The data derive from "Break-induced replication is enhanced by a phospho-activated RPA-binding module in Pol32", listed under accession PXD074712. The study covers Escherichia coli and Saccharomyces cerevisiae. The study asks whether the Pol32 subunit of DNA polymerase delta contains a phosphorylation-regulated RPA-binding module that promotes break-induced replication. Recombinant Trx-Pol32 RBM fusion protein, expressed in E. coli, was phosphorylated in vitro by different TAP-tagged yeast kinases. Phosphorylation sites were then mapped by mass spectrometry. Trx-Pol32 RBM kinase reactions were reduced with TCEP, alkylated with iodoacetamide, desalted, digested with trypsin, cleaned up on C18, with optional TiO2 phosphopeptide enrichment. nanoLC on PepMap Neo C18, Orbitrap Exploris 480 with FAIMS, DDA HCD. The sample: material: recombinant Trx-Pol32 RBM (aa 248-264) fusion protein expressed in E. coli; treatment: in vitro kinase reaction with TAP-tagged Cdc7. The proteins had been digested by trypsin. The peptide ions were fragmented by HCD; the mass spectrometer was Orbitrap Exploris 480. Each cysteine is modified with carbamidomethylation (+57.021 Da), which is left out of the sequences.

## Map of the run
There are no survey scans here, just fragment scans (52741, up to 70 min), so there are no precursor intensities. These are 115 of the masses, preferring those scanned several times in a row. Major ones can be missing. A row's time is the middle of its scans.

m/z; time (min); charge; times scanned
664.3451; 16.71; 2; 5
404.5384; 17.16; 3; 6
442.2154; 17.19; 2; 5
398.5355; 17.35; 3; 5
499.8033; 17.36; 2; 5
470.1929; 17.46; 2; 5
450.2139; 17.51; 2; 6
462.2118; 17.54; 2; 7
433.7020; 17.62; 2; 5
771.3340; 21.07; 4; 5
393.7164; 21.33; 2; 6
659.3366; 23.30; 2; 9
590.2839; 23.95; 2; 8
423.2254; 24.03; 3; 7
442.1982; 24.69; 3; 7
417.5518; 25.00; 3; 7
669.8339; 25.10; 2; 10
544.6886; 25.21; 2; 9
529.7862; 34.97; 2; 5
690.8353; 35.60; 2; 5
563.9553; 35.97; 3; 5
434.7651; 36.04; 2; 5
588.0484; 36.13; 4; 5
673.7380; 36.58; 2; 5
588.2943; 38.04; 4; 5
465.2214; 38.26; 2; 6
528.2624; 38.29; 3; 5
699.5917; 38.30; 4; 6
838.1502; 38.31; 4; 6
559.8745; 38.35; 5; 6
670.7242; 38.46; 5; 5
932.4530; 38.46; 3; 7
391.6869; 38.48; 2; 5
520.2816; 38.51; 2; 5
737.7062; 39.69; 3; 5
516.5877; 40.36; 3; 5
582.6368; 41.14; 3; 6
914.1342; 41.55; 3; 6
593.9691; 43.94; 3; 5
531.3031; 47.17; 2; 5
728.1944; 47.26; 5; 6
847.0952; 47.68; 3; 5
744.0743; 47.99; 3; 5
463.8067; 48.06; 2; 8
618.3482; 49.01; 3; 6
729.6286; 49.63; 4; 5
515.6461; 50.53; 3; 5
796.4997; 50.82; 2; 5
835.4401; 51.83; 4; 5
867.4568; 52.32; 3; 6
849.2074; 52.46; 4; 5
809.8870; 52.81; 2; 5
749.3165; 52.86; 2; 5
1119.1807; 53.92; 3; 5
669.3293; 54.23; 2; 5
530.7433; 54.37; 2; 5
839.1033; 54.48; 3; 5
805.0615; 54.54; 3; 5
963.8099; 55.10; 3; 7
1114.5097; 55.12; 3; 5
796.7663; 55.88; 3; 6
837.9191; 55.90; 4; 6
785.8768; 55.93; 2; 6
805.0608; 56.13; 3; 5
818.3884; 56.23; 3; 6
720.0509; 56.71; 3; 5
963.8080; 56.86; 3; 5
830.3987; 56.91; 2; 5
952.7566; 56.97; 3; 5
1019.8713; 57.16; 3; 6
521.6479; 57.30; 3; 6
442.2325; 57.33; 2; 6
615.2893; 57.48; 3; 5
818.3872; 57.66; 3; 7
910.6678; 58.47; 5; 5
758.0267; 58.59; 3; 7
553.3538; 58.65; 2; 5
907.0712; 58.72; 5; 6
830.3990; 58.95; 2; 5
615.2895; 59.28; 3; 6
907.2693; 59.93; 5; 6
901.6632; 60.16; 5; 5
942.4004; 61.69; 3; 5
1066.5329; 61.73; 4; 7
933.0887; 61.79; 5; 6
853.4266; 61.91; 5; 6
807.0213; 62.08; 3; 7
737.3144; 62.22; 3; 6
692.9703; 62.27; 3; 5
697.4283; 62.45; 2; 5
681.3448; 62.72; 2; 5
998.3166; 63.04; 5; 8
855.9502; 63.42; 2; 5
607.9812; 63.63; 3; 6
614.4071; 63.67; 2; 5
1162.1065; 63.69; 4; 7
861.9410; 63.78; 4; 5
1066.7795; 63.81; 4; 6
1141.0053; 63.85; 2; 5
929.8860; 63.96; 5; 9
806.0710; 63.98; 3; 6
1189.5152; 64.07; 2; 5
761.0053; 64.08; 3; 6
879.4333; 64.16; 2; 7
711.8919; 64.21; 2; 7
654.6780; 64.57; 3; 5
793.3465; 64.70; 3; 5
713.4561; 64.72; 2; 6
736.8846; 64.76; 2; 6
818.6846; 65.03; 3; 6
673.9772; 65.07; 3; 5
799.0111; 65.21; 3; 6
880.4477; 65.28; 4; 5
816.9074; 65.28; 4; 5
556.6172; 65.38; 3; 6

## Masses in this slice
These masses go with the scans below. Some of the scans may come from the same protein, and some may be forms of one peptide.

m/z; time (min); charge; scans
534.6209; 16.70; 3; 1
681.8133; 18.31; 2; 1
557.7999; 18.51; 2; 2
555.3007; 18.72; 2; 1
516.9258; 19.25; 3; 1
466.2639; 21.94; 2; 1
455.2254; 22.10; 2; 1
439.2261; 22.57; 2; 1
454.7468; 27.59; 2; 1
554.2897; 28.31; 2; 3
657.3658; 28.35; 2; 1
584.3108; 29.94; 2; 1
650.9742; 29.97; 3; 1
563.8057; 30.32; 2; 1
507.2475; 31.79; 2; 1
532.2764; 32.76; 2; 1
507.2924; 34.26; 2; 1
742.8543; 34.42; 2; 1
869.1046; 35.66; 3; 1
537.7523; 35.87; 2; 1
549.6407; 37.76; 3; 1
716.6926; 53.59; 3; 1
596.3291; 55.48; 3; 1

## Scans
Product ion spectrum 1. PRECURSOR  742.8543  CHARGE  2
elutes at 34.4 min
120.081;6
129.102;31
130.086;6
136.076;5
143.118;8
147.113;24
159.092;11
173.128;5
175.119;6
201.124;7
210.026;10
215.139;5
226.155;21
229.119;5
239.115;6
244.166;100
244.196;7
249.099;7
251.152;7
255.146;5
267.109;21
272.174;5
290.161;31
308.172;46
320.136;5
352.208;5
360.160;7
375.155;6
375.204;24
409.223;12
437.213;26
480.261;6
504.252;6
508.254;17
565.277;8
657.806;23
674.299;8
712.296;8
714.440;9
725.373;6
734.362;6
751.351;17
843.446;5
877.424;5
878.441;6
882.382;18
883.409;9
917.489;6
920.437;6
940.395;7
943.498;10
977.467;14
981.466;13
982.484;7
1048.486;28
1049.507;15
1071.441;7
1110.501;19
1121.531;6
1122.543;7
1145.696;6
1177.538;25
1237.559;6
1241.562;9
Peak assignments: 147.113 is y1 +K, 244.166 is y2 +P, 375.204 is y3 +M, 504.252 is y4 +E, 734.362 is y6 +MV, 920.437 is y7 +W, 977.467 is y8 +G, 1048.486 is y9 +A, 1177.538 is y10 +E, 657.806 is y11 2+ +H, 308.172 is b3 +GLH, 437.213 is b4 +E, 508.254 is b5 +A, 565.277 is b6 +G, 751.351 is b7 +W, 882.382 is b8 +M, 981.466 is b9 +V, 1110.501 is b10 +E, 1241.562 is b11 +M, 129.102 is y1-H2O, 130.086 is y1-NH3, 226.155 is y2-H2O, 290.161 is b3-H2O, 143.118 is a2, 201.124 is int. VE-CO, 229.119 is int. VE, 239.115 is int. HE-CO, 249.099 is int. HE-H2O, 251.152 is int. LH, 267.109 is int. HE, 360.160 is int. MVE, 159.092 is imm W
Suggested sequence: GLHEAGWMVEMPK
Match confidence: 99%
Protein: Glutamate-pyruvate aminotransferase AlaC (alaC, P77434)

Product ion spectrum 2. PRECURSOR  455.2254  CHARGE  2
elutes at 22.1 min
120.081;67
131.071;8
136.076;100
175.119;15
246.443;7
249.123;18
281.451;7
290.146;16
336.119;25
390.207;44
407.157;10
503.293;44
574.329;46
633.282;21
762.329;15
Peak assignments: 175.119 is y1 +R, 390.207 is y4 +GTG, 503.293 is y5 +I, 574.329 is y6 +A, 336.119 is b3 +DGY, 407.157 is b4 +A, 136.076 is imm Y
Suggested sequence: DGYAIGTGR
Match confidence: 99%
Protein: Lysophospholipase L2 (pldB, P07000)

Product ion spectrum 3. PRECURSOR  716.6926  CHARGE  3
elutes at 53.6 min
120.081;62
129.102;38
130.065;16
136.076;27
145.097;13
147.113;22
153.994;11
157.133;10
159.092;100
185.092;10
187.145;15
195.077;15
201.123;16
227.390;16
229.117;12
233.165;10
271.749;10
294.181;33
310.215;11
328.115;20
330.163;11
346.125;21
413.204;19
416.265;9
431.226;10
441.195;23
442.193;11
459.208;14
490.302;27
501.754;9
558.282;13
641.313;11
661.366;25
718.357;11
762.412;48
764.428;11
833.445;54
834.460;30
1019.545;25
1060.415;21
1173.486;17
Peak assignments: 147.113 is y1 +K, 294.181 is y2 +F, 490.302 is y4 +PV, 661.366 is y6 +GN, 762.412 is y7 +T, 833.445 is y8 +A, 346.125 is b3 +ETD, 459.208 is b4 +L, 558.282 is b5 +V, 129.102 is y1-H2O, 501.754 is y9-NH3 2+, 328.115 is b3-H2O, 441.195 is b4-H2O, 641.313 is b6-H2O, 201.123 is int. VT, 229.117 is int. DL, 330.163 is int. TDL, 120.081 is imm F, 159.092 is imm W
Suggested sequence: ETDLVTIGNDAWATGNPVFK
Match confidence: 99%
Protein: D-alanyl-D-alanine carboxypeptidase DacA (dacA, P0AEB4)

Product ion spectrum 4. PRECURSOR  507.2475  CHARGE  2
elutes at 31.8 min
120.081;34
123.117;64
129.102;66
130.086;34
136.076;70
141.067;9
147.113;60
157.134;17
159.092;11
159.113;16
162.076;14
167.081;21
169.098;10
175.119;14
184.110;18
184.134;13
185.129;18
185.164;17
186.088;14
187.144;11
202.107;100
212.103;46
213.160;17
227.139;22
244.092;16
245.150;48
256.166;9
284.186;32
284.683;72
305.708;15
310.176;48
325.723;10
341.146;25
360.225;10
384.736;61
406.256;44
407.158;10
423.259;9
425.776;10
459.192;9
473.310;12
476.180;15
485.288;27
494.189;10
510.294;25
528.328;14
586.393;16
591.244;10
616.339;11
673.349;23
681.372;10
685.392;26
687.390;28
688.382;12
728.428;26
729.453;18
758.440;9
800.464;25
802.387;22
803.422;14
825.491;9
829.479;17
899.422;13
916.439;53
Peak assignments: 147.113 is y1 +K, 310.176 is y2 +Y, 423.259 is y3 +I, 510.294 is y4 +S, 673.349 is y5 +Y, 802.387 is y6 +E, 916.439 is y7 +N, 212.103 is b2 +PN, 341.146 is b3 +E, 591.244 is b5 +YS, 129.102 is y1-H2O, 130.086 is y1-NH3, 899.422 is y7-NH3, 184.110 is a2, 407.158 is int. NEY, 494.189 is int. NEYS, 136.076 is imm Y
Suggested sequence: PNEYSIYK
Match confidence: 90%
Protein: D-alanyl-D-alanine carboxypeptidase DacA (dacA, P0AEB4)

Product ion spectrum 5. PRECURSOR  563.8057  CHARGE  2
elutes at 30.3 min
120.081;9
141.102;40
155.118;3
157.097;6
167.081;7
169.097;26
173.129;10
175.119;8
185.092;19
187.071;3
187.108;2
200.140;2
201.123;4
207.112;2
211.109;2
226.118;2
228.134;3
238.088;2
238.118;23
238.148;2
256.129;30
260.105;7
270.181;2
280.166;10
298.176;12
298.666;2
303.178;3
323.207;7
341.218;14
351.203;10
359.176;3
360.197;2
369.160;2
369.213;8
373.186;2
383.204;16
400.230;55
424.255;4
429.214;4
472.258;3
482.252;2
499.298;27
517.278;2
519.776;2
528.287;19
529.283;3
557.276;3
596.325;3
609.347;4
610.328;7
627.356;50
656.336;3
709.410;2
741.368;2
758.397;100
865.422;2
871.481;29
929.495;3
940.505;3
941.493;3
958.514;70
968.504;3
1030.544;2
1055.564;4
Peak assignments: 175.119 is y1 +R, 303.178 is y3 +GA, 400.230 is y4 +P, 499.298 is y5 +V, 627.356 is y6 +Q, 758.397 is y7 +M, 871.481 is y8 +I, 958.514 is y9 +S, 1055.564 is y10 +P, 528.287 is y10 2+, 169.097 is b2 +AP, 256.129 is b3 +S, 369.213 is b4 +I, 383.204 is y4-NH3, 610.328 is y6-NH3, 741.368 is y7-NH3, 940.505 is y9-H2O, 941.493 is y9-NH3, 519.776 is y10-NH3 2+, 238.118 is b3-H2O, 351.203 is b4-H2O, 141.102 is a2, 228.134 is a3, 341.218 is a4, 157.097 is int. PS-CO, 167.081 is int. PS-H2O, 173.129 is int. SI-CO, 185.092 is int. PS, 201.123 is int. SI, 226.118 is int. PGA, 260.105 is int. MQ, 280.166 is int. PSI-H2O, 298.176 is int. PSI, 359.176 is int. MQV, 429.214 is int. PSIM, 472.258 is int. IMQV, 557.276 is int. PSIMQ
Suggested sequence: APSIMQVPGAR
Match confidence: 99%
Protein: Glutamate-pyruvate aminotransferase AlaC (alaC, P77434)

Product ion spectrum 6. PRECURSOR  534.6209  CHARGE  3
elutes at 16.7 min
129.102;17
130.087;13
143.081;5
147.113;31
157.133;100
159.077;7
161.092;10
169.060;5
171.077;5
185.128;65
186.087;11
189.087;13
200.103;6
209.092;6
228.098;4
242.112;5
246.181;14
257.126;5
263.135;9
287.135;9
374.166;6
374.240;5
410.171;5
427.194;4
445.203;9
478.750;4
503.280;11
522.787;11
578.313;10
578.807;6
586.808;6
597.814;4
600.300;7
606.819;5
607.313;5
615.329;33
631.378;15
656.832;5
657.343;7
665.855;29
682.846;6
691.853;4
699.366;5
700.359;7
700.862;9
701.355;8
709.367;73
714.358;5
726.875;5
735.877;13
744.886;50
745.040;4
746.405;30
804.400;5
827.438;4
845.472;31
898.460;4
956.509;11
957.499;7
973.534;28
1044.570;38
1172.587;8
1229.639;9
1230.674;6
Peak assignments: 147.113 is y1 +K, 246.181 is y2 +V, 374.240 is y3 +Q, 503.280 is y4 +E, 631.378 is y5 +K, 746.405 is y6 +D, 845.472 is y7 +V, 973.534 is y8 +Q, 1044.570 is y9 +A, 522.787 is y9 2+, 1229.639 is y11 +GQ, 615.329 is y11 2+, 665.855 is y12 2+ +T, 709.367 is y13 2+ +S, 744.886 is y14 2+ +A, 185.128 is b2 +IA, 129.102 is y1-H2O, 130.087 is y1-NH3, 956.509 is y8-NH3, 606.819 is y11-NH3 2+, 657.343 is y12-NH3 2+, 700.359 is y13-H2O 2+, 735.877 is y14-H2O 2+, 157.133 is a2, 159.077 is int. AS, 161.092 is int. ST-CO, 171.077 is int. ST-H2O, 186.087 is int. GQ, 189.087 is int. ST, 200.103 is int. QA, 257.126 is int. GQA, 287.135 is int. TGQ, 374.166 is int. STGQ, 700.862 is y13-H2O 2+ isotope
Suggested sequence: IASTGQAQVDKEQVK
Match confidence: 99%
Protein: PTS system trehalose-specific EIIBC component (treB, P36672)

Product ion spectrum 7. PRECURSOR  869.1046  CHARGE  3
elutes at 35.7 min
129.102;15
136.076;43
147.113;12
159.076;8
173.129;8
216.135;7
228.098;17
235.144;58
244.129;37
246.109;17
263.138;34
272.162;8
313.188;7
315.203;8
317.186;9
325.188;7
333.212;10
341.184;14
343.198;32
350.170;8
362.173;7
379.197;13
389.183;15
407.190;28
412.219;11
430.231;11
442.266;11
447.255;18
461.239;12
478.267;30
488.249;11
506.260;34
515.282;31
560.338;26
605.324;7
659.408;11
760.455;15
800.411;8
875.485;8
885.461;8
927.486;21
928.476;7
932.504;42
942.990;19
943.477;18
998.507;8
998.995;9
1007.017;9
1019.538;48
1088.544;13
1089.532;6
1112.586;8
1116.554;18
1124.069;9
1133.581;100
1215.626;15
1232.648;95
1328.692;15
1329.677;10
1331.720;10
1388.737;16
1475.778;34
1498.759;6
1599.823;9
Peak assignments: 147.113 is y1 +K, 515.282 is y5, 927.486 is y9, 1112.586 is y11 +GK, 1328.692 is y13 +SE, 1498.759 is y15 +AV, 1599.823 is y16 +T, 800.411 is y16 2+, 885.461 is y18 2+ +AV, 942.990 is y19 2+ +N(deam), 1007.017 is y20 2+ +Q, 1088.544 is y21 2+ +Y, 1124.069 is y22 2+ +A, 159.076 is b2 +SA, 246.109 is b3 +S, 430.231 is b5 +LA, 129.102 is y1-H2O, 998.507 is y20-NH3 2+, 1215.626 is y24-NH3 2+, 228.098 is b3-H2O, 341.184 is b4-H2O, 412.219 is b5-H2O, 1089.532 is b11-H2O, 272.162 is int. ASL, 343.198 is int. ASLA, 136.076 is imm Y
Suggested sequence: SASLAYQN(deam)AVTAVSEGKPDSIPAAEK
Match confidence: 98%
Protein: Ancillary SecYEG translocon subunit (yfgM, P76576)

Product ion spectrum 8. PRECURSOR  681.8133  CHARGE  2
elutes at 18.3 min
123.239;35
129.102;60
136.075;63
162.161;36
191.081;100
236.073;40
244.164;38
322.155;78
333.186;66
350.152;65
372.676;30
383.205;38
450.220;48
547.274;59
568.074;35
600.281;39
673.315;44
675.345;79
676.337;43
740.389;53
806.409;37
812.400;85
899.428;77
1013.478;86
Peak assignments: 333.186 is y3 +SAR, 547.274 is y5 +VD, 675.345 is y6 +Q, 812.400 is y7 +H, 899.428 is y8 +S, 450.220 is y8 2+, 1013.478 is y9 +N, 600.281 is y10 2+ +W, 350.152 is b2 +YW, 322.155 is a2, 136.075 is imm Y
Suggested sequence: YWNSHQVDSAR
Match confidence: 99%
Protein: Ancillary SecYEG translocon subunit (yfgM, P76576)

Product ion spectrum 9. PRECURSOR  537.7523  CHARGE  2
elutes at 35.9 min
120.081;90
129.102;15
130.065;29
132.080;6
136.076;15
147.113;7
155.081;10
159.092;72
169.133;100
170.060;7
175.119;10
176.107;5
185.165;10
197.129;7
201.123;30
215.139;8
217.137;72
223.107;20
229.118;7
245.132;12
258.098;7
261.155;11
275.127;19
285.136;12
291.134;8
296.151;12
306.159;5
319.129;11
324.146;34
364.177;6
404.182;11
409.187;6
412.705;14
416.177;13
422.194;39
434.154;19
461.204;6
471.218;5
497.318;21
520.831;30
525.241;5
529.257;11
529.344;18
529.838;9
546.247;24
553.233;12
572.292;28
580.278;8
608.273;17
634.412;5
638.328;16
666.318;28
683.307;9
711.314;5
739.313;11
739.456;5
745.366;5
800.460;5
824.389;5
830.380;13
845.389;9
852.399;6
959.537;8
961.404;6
Peak assignments: 223.107 is y2 +FG, 409.187 is y3 +W, 546.247 is y4 +H, 683.307 is y5 +H, 830.380 is y6 +F, 961.404 is y7 +M, 245.132 is b2 +LM, 529.257 is b4 +FH, 666.318 is b5 +H, 852.399 is b6 +W, 217.137 is a2, 416.177 is int. MFH, 422.194 is int. FHH, 461.204 is int. HHW, 553.233 is int. MFHH, 608.273 is int. FHHW, 120.081 is imm F, 159.092 is imm W
Suggested sequence: LMFHHWFG
Match confidence: 99%
Protein: D-alanyl-D-alanine carboxypeptidase DacA (dacA, P0AEB4)

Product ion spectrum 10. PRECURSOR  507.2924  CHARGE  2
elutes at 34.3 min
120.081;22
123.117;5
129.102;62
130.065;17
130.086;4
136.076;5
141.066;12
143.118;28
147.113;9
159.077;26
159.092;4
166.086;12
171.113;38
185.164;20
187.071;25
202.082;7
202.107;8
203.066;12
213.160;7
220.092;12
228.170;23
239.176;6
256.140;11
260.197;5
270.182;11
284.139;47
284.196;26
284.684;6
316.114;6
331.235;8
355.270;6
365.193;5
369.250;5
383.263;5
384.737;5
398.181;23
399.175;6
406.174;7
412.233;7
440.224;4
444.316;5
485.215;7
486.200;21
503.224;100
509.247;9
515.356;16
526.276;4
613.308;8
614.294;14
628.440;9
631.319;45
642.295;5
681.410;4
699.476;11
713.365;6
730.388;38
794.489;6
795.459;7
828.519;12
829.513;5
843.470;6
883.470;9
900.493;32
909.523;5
Peak assignments: 220.092 is y2 +NS, 406.174 is y3 +W, 503.224 is y4 +P, 631.319 is y5 +K, 730.388 is y6 +V, 843.470 is y7 +I, 900.493 is y8 +G, 171.113 is b2 +LG, 284.196 is b3 +I, 383.263 is b4 +V, 794.489 is b7 +KPW, 202.082 is y2-H2O, 203.066 is y2-NH3, 485.215 is y4-H2O, 486.200 is y4-NH3, 613.308 is y5-H2O, 614.294 is y5-NH3, 713.365 is y6-NH3, 883.470 is y8-NH3, 143.118 is a2, 355.270 is a4, 185.164 is int. IV-CO, 213.160 is int. IV, 228.170 is int. VK, 270.182 is int. GIV, 284.139 is int. PW, 398.181 is int. PWN, 412.233 is int. KPW, 526.276 is int. KPWN, 159.092 is imm W
Suggested sequence: LGIVKPWNS
Match confidence: 99%
Protein: Small ribosomal subunit protein uS3 (rpsC, P0A7V5)

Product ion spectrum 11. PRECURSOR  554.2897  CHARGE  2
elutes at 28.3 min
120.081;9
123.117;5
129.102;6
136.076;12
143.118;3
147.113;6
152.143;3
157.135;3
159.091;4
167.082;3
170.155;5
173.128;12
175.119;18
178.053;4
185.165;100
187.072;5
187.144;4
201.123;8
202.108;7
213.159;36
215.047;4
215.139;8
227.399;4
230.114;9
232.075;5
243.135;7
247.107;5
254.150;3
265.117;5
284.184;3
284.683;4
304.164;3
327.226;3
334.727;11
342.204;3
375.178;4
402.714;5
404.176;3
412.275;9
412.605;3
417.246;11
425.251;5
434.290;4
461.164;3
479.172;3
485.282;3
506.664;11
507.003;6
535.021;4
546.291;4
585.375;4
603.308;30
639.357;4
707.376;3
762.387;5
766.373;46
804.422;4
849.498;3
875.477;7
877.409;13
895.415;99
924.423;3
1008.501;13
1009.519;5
Peak assignments: 175.119 is y1 +R, 304.164 is y2 +E, 417.246 is y3 +L, 546.291 is y4 +E, 603.308 is y5 +G, 766.373 is y6 +Y, 895.415 is y7 +E, 1008.501 is y8 +I, 213.159 is b2 +VI, 342.204 is b3 +E, 804.422 is b7, 375.178 is y6-NH3 2+, 877.409 is y7-H2O, 185.165 is a2, 187.072 is int. GE, 215.139 is int. IE-CO, 243.135 is int. IE, 136.076 is imm Y
Suggested sequence: VIEYGELER
Match confidence: 99%
Protein: Psp operon transcriptional activator (pspF, P37344)

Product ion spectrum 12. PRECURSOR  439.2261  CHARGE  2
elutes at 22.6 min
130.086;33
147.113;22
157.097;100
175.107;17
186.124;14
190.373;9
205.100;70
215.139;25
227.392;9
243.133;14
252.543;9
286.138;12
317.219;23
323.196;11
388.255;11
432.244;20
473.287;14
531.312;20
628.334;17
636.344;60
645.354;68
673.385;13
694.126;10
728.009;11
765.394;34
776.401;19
Peak assignments: 147.113 is y1 +K, 317.219 is y3 +GL, 432.244 is y4 +D, 531.312 is y5 +V, 645.354 is y6 +N, 776.401 is y7 +M, 130.086 is y1-NH3, 628.334 is y6-NH3, 205.100 is a2, 286.138 is int. DGL
Suggested sequence: TMNVDGLK
Match confidence: 99%
Protein: D-alanyl-D-alanine carboxypeptidase DacD (dacD, P33013)

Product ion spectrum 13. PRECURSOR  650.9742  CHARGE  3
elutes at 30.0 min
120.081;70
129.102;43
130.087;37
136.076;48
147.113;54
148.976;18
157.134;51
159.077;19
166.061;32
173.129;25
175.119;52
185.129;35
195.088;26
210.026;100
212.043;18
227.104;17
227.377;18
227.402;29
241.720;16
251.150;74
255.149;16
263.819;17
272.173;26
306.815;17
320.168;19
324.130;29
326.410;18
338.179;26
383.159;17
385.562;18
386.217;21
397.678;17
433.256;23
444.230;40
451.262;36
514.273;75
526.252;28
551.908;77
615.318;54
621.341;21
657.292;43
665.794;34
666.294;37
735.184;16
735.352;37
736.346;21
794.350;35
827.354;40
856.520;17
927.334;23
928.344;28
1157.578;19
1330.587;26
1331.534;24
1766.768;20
Peak assignments: 147.113 is y1 +K, 526.252 is y4 +YSE, 657.292 is y5 +M, 794.350 is y6 +H, 397.678 is y6 2+, 1330.587 is y10, 665.794 is y10 2+, 827.354 is y13 2+ +HGE, 551.908 is y13 3+, 1766.768 is y14 +I, 185.129 is b2 +AI, 621.341 is b6, 129.102 is y1-H2O, 130.087 is y1-NH3, 157.134 is a2, 324.130 is int. HGE, 120.081 is imm F, 136.076 is imm Y, 666.294 is y10 2+ isotope
Suggested sequence: AIIHGEPEFYHMYSEK
Match confidence: 90%
Protein: D-alanyl-D-alanine carboxypeptidase DacD (dacD, P33013)

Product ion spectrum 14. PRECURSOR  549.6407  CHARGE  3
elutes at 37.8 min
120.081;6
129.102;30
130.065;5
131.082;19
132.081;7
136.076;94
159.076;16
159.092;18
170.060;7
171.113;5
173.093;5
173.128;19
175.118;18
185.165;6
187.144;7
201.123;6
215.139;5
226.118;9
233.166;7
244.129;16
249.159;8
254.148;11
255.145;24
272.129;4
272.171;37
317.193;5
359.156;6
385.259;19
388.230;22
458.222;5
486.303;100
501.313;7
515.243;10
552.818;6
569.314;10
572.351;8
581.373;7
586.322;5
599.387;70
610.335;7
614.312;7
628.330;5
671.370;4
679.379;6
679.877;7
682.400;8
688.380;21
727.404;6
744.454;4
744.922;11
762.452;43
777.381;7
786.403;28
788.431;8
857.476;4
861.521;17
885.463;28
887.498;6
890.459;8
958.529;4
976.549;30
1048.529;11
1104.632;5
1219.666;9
Peak assignments: 175.118 is y1 +R, 272.171 is y2 +P, 385.259 is y3 +I, 486.303 is y4 +T, 599.387 is y5 +L, 762.452 is y6 +Y, 861.521 is y7 +V, 976.549 is y8 +D, 1104.632 is y9 +K, 552.818 is y9 2+, 1219.666 is y10 +D, 610.335 is y10 2+, 744.922 is y13 2+ +LGV, 788.431 is y14 2+ +S, 159.076 is b2 +AS, 671.370 is b7, 786.403 is b8 +D, 885.463 is b9 +V, 1048.529 is b10 +Y, 688.380 is b13 2+ +LTI, 255.145 is y2-NH3, 581.373 is y5-H2O, 744.454 is y6-H2O, 958.529 is y8-H2O, 254.148 is b3-H2O, 679.379 is b13-H2O 2+, 679.877 is b13-NH3 2+, 131.082 is a2, 857.476 is a9, 171.113 is int. LG, 173.128 is int. SL-CO, 187.144 is int. LT-CO, 201.123 is int. SL, 215.139 is int. LT, 244.129 is int. DK, 359.156 is int. DKD, 458.222 is int. VDKD, 136.076 is imm Y
Suggested sequence: ASLGVDKDVYLTIPR
Match confidence: 99%
Protein: D-alanyl-D-alanine carboxypeptidase DacA (dacA, P0AEB4)

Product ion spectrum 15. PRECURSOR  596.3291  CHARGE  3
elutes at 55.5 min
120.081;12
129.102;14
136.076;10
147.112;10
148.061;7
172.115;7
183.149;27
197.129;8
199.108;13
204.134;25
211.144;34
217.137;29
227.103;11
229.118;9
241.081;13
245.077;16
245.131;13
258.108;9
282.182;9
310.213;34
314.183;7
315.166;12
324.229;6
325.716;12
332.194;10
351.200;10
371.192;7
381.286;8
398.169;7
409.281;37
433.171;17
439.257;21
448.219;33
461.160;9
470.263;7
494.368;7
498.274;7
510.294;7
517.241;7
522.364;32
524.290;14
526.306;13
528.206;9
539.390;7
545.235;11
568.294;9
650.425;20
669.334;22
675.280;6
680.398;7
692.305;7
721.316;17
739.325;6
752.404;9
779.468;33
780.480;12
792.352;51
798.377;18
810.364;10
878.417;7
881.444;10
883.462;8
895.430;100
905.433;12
Peak assignments: 147.112 is y1 +K, 204.134 is y2 +G, 351.200 is y3 +F, 498.274 is y4 +F, 669.334 is y6 +GN, 798.377 is y7 +E, 895.430 is y8 +P, 448.219 is y8 2+, 211.144 is b2 +PL, 310.213 is b3 +V, 409.281 is b4 +V, 522.364 is b5 +L, 650.425 is b6 +Q, 779.468 is b7 +E, 129.102 is y1-H2O, 183.149 is a2, 381.286 is a4, 494.368 is a5, 199.108 is int. PE-CO, 227.103 is int. PE, 258.108 is int. QE, 371.192 is int. LQE, 398.169 is int. PEGN, 470.263 is int. VLQE, 545.235 is int. PEGNF, 692.305 is int. PEGNFF, 120.081 is imm F
Suggested sequence: PLVVLQEIPEGNFFGK
Match confidence: 99%
Protein: D-alanyl-D-alanine carboxypeptidase DacA (dacA, P0AEB4)

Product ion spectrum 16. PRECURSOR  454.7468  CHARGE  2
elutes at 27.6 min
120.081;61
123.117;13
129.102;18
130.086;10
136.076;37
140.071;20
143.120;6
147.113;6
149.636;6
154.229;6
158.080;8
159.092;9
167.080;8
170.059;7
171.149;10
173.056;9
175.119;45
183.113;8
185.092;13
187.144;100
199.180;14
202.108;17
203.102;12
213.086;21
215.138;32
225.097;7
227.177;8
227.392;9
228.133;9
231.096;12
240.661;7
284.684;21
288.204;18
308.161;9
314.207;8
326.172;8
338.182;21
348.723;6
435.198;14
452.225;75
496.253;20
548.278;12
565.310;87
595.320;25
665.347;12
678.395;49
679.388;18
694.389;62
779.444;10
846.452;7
Peak assignments: 175.119 is y1 +R, 338.182 is y2 +Y, 452.225 is y3 +N, 565.310 is y4 +L, 678.395 is y5 +L, 779.444 is y6 +T, 231.096 is b2 +ET, 435.198 is y3-NH3, 548.278 is y4-NH3, 213.086 is b2-H2O, 326.172 is b3-H2O, 203.102 is a2, 136.076 is imm Y
Suggested sequence: ETLLNYR
Match confidence: 99%
Protein: Psp operon transcriptional activator (pspF, P37344)
Apparently also in the isolation window: TIVVYGTR/2 at m/z 454.76, with 215.138 is b2, 314.207 is b3, 496.253 is y4, 595.320 is y5, 694.389 is y6

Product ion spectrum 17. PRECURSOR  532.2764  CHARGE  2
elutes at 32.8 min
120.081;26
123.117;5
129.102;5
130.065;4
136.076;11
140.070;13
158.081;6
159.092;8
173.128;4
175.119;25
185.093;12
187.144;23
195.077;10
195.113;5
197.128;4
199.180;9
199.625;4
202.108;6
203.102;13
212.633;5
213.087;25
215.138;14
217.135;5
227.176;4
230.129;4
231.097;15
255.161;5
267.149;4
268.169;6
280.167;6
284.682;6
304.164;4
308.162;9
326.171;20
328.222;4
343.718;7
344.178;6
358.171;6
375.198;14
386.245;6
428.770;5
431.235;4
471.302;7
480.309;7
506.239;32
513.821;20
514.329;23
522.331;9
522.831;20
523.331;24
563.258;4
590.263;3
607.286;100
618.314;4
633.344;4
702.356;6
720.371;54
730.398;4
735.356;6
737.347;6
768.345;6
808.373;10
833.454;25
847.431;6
Peak assignments: 175.119 is y1 +R, 304.164 is y2 +E, 375.198 is y3 +A, 506.239 is y4 +M, 607.286 is y5 +T, 720.371 is y6 +L, 833.454 is y7 +L, 231.097 is b2 +ET, 344.178 is b3 +L, 358.171 is y3-NH3, 590.263 is y5-NH3, 702.356 is y6-H2O, 213.087 is b2-H2O, 326.171 is b3-H2O, 203.102 is a2, 187.144 is int. TL-CO, 197.128 is int. TL-H2O, 199.180 is int. LL-CO, 215.138 is int. TL, 227.176 is int. LL, 328.222 is int. TLL
Suggested sequence: ETLLTMAER
Match confidence: 99%
Protein: UDP-N-acetylglucosamine--N-acetylmuramyl-(pentapeptide) pyrophosphoryl-undecaprenol N-acetylglucosamine transferase (murG, Q8X9Y8)

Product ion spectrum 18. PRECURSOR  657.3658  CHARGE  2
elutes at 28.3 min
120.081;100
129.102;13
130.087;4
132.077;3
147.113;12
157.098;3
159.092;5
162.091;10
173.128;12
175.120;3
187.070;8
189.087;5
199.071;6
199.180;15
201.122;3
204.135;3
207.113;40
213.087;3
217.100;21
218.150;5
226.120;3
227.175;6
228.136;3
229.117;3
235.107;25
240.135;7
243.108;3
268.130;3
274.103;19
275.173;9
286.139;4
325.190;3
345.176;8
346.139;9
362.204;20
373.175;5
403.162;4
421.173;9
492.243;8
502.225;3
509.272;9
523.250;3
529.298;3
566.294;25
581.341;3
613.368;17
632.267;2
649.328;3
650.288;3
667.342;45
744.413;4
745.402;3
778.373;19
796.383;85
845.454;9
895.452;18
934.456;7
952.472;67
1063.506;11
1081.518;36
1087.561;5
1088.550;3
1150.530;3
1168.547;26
Peak assignments: 147.113 is y1 +K, 218.150 is y2 +A, 613.368 is y6, 744.413 is y7 +M, 845.454 is y8 +T, 1087.561 is y10 +NQ, 227.175 is b2 +IL, 129.102 is y1-H2O, 130.087 is y1-NH3, 201.122 is y2-NH3, 199.180 is a2
Suggested sequence: ILNQTMPQVAAK
Match confidence: 90%
Protein: UDP-N-acetylglucosamine--N-acetylmuramyl-(pentapeptide) pyrophosphoryl-undecaprenol N-acetylglucosamine transferase (murG, Q8X9Y8)

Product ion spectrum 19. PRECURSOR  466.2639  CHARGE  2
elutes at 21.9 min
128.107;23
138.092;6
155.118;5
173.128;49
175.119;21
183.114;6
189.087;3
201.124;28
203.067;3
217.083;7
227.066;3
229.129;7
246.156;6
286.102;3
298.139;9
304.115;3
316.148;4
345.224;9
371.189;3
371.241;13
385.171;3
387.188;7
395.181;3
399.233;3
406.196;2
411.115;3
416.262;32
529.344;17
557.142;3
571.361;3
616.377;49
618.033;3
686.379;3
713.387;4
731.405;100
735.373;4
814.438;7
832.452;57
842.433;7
Peak assignments: 175.119 is y1 +R, 246.156 is y2 +A, 345.224 is y3 +V, 416.262 is y4 +A, 529.344 is y5 +L, 616.377 is y6 +S, 731.405 is y7 +D, 832.452 is y8 +T, 201.124 is b2 +VT, 316.148 is b3 +D, 229.129 is y2-NH3, 399.233 is y4-NH3, 713.387 is y7-H2O, 814.438 is y8-H2O, 183.114 is b2-H2O, 298.139 is b3-H2O, 385.171 is b4-H2O, 173.128 is a2, 189.087 is int. TD-CO, 203.067 is int. DS, 217.083 is int. TD, 286.102 is int. TDS-H2O, 304.115 is int. TDS, 387.188 is int. DSLA
Suggested sequence: VTDSLAVAR
Match confidence: 99%
Protein: DNA polymerase III subunit epsilon (dnaQ, P03007)

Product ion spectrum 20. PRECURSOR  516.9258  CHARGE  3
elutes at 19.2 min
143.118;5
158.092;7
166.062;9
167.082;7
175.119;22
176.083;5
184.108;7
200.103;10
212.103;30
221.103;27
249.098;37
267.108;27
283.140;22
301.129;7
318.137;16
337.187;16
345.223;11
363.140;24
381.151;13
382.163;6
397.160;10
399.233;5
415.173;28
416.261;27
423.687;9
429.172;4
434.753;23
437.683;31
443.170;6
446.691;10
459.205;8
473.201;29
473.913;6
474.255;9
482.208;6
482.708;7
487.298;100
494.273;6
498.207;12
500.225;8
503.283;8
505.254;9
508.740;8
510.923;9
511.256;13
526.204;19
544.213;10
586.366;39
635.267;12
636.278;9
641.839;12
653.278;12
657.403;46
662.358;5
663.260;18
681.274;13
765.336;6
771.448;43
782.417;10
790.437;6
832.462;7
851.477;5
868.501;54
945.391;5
Peak assignments: 175.119 is y1 +R, 345.223 is y3 +GL, 416.261 is y4 +A, 487.298 is y5 +A, 586.366 is y6 +V, 657.403 is y7 +A, 771.448 is y8 +N, 868.501 is y9 +P, 434.753 is y9 2+, 503.283 is y10 2+ +H, 641.839 is y12 2+ +NY, 473.913 is y13 3+ +H, 267.108 is b2 +EH, 381.151 is b3 +N, 544.213 is b4 +Y, 681.274 is b5 +H, 446.691 is b7 2+ +PN, 482.208 is b8 2+ +A, 158.092 is y1-NH3, 399.233 is y4-NH3, 851.477 is y9-NH3, 249.098 is b2-H2O, 363.140 is b3-H2O, 526.204 is b4-H2O, 663.260 is b5-H2O, 437.683 is b7-H2O 2+, 945.391 is b8-H2O, 473.201 is b8-H2O 2+, 653.278 is a5, 510.923 is prec-H2O 3+, 511.256 is prec-NH3 3+, 184.108 is int. PN-CO, 200.103 is int. AAG, 212.103 is int. PN, 283.140 is int. PNA, 301.129 is int. YH, 415.173 is int. HNY, 482.708 is b8 2+ isotope
Suggested sequence: EHNYHPNAVAAGLR
Match confidence: 99%
Protein: Catabolite repressor/activator (cra, P0ACP3)

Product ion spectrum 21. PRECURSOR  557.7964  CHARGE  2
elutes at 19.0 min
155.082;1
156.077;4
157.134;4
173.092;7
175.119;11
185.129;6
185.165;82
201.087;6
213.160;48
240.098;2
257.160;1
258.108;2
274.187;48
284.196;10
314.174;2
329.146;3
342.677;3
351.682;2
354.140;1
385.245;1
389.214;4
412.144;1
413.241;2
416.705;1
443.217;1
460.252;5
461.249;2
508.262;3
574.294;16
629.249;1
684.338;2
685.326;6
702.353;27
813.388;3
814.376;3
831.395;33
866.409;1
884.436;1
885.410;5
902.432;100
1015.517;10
Peak assignments: 175.119 is y1 +R, 274.187 is y2 +V, 389.214 is y3 +D, 460.252 is y4 +A, 574.294 is y5 +N, 702.353 is y6 +Q, 351.682 is y6 2+, 831.395 is y7 +E, 902.432 is y8 +A, 1015.517 is y9 +L, 508.262 is y9 2+, 213.160 is b2 +VL, 284.196 is b3 +A, 413.241 is b4 +E, 257.160 is y2-NH3, 684.338 is y6-H2O, 685.326 is y6-NH3, 342.677 is y6-H2O 2+, 813.388 is y7-H2O, 814.376 is y7-NH3, 885.410 is y8-NH3, 185.165 is a2, 385.245 is a4, 157.134 is int. LA-CO, 173.092 is int. AE-CO, 185.129 is int. LA, 201.087 is int. AE, 240.098 is int. EQ-H2O, 258.108 is int. EQ, 329.146 is int. AEQ
Suggested sequence: VLAEQNADVR
Match confidence: 99%
Protein: D-alanyl-D-alanine carboxypeptidase DacA (dacA, P0AEB4)

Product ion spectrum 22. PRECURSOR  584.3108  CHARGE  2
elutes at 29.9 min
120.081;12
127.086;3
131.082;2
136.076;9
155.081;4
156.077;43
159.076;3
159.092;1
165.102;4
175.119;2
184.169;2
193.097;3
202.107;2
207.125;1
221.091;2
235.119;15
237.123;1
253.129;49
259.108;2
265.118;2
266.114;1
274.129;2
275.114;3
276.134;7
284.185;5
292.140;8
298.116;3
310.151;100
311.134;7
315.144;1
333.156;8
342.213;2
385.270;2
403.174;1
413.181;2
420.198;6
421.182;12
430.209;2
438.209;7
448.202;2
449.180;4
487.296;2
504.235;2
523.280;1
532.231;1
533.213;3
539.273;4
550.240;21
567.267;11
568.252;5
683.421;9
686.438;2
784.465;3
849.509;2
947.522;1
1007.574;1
Peak assignments: no ion series assigned
Suggested sequence: no peptide assigned

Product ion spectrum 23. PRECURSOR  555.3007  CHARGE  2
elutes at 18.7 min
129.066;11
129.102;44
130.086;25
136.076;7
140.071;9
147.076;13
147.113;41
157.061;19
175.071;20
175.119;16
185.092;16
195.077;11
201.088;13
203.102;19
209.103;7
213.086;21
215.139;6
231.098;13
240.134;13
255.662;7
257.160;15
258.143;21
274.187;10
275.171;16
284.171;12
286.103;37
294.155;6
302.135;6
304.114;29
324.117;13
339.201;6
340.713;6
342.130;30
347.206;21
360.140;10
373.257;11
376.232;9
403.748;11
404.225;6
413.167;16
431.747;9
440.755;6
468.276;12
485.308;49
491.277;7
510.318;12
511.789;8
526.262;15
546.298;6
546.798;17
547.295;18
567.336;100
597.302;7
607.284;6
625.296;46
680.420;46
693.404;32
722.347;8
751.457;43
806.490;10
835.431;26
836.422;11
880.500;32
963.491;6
Peak assignments: 147.113 is y1 +K, 275.171 is y2 +Q, 485.308 is y4 +PL, 693.404 is y6 +HA, 347.206 is y6 2+, 806.490 is y7 +L, 403.748 is y7 2+, 511.789 is y9 2+ +SE, 175.071 is b2 +SS, 304.114 is b3 +E, 625.296 is b6 +LHA, 722.347 is b7 +P, 835.431 is b8 +L, 963.491 is b9 +Q, 129.102 is y1-H2O, 130.086 is y1-NH3, 257.160 is y2-H2O, 258.143 is y2-NH3, 157.061 is b2-H2O, 286.103 is b3-H2O, 607.284 is b6-H2O, 147.076 is a2, 597.302 is a6, 546.298 is prec-H2O 2+, 209.103 is int. HA, 339.201 is int. PLQ
Suggested sequence: SSELHAPLQK
Match confidence: 99%
Protein: D-alanyl-D-alanine carboxypeptidase DacA (dacA, P0AEB4)

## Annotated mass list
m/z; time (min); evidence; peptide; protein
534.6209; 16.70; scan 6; IASTGQAQVDKEQVK; treB
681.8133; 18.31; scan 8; YWNSHQVDSAR; yfgM
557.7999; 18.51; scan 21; VLAEQNADVR; dacA
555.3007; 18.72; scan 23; SSELHAPLQK; dacA
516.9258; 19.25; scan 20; EHNYHPNAVAAGLR; cra
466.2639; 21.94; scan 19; VTDSLAVAR; dnaQ
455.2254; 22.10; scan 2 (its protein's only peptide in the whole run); DGYAIGTGR; pldB (rests on one peptide)
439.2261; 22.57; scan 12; TMNVDGLK; dacD
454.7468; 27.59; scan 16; ETLLNYR; pspF
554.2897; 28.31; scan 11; VIEYGELER; pspF
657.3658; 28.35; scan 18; ILNQTMPQVAAK; murG
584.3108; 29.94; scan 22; unassigned; -
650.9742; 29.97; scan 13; AIIHGEPEFYHMYSEK; dacD
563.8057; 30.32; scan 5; APSIMQVPGAR; alaC
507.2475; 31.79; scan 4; PNEYSIYK; dacA
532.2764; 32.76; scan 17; ETLLTMAER; murG
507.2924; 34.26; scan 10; LGIVKPWNS; rpsC
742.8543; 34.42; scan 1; GLHEAGWMVEMPK; alaC
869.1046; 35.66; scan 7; SASLAYQN(deam)AVTAVSEGKPDSIPAAEK; yfgM
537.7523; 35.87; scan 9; LMFHHWFG; dacA
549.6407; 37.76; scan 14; ASLGVDKDVYLTIPR; dacA
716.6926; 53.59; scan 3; ETDLVTIGNDAWATGNPVFK; dacA
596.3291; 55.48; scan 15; PLVVLQEIPEGNFFGK; dacA

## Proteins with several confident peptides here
- Scans 1 and 5: 2 peptides of Glutamate-pyruvate aminotransferase AlaC (alaC, P77434). These scans cover residues 223-233 and 313-325 of its 412 residues.
- Scans 3, 4, 9, 14, 15, 21 and 23: 7 peptides of D-alanyl-D-alanine carboxypeptidase DacA (dacA, P0AEB4). These scans cover residues 59-68, 94-113, 206-213, 317-331, 345-354, 374-389 and 396-403 of its 403 residues.
- Scans 7 and 8: 2 peptides of Ancillary SecYEG translocon subunit (yfgM, P76576). These scans cover residues 41-77 of its 206 residues.
- Scans 11 and 16: 2 peptides of Psp operon transcriptional activator (pspF, P37344). These scans cover residues 123-131 and 215-221 of its 325 residues.
- Scans 12 and 13: 2 peptides of D-alanyl-D-alanine carboxypeptidase DacD (dacD, P33013). These scans cover residues 190-205 and 225-232 of its 388 residues.
- Scans 17 and 18: 2 peptides of UDP-N-acetylglucosamine--N-acetylmuramyl-(pentapeptide) pyrophosphoryl-undecaprenol N-acetylglucosamine transferase (murG, Q8X9Y8). These scans cover residues 196-207 and 324-332 of its 355 residues.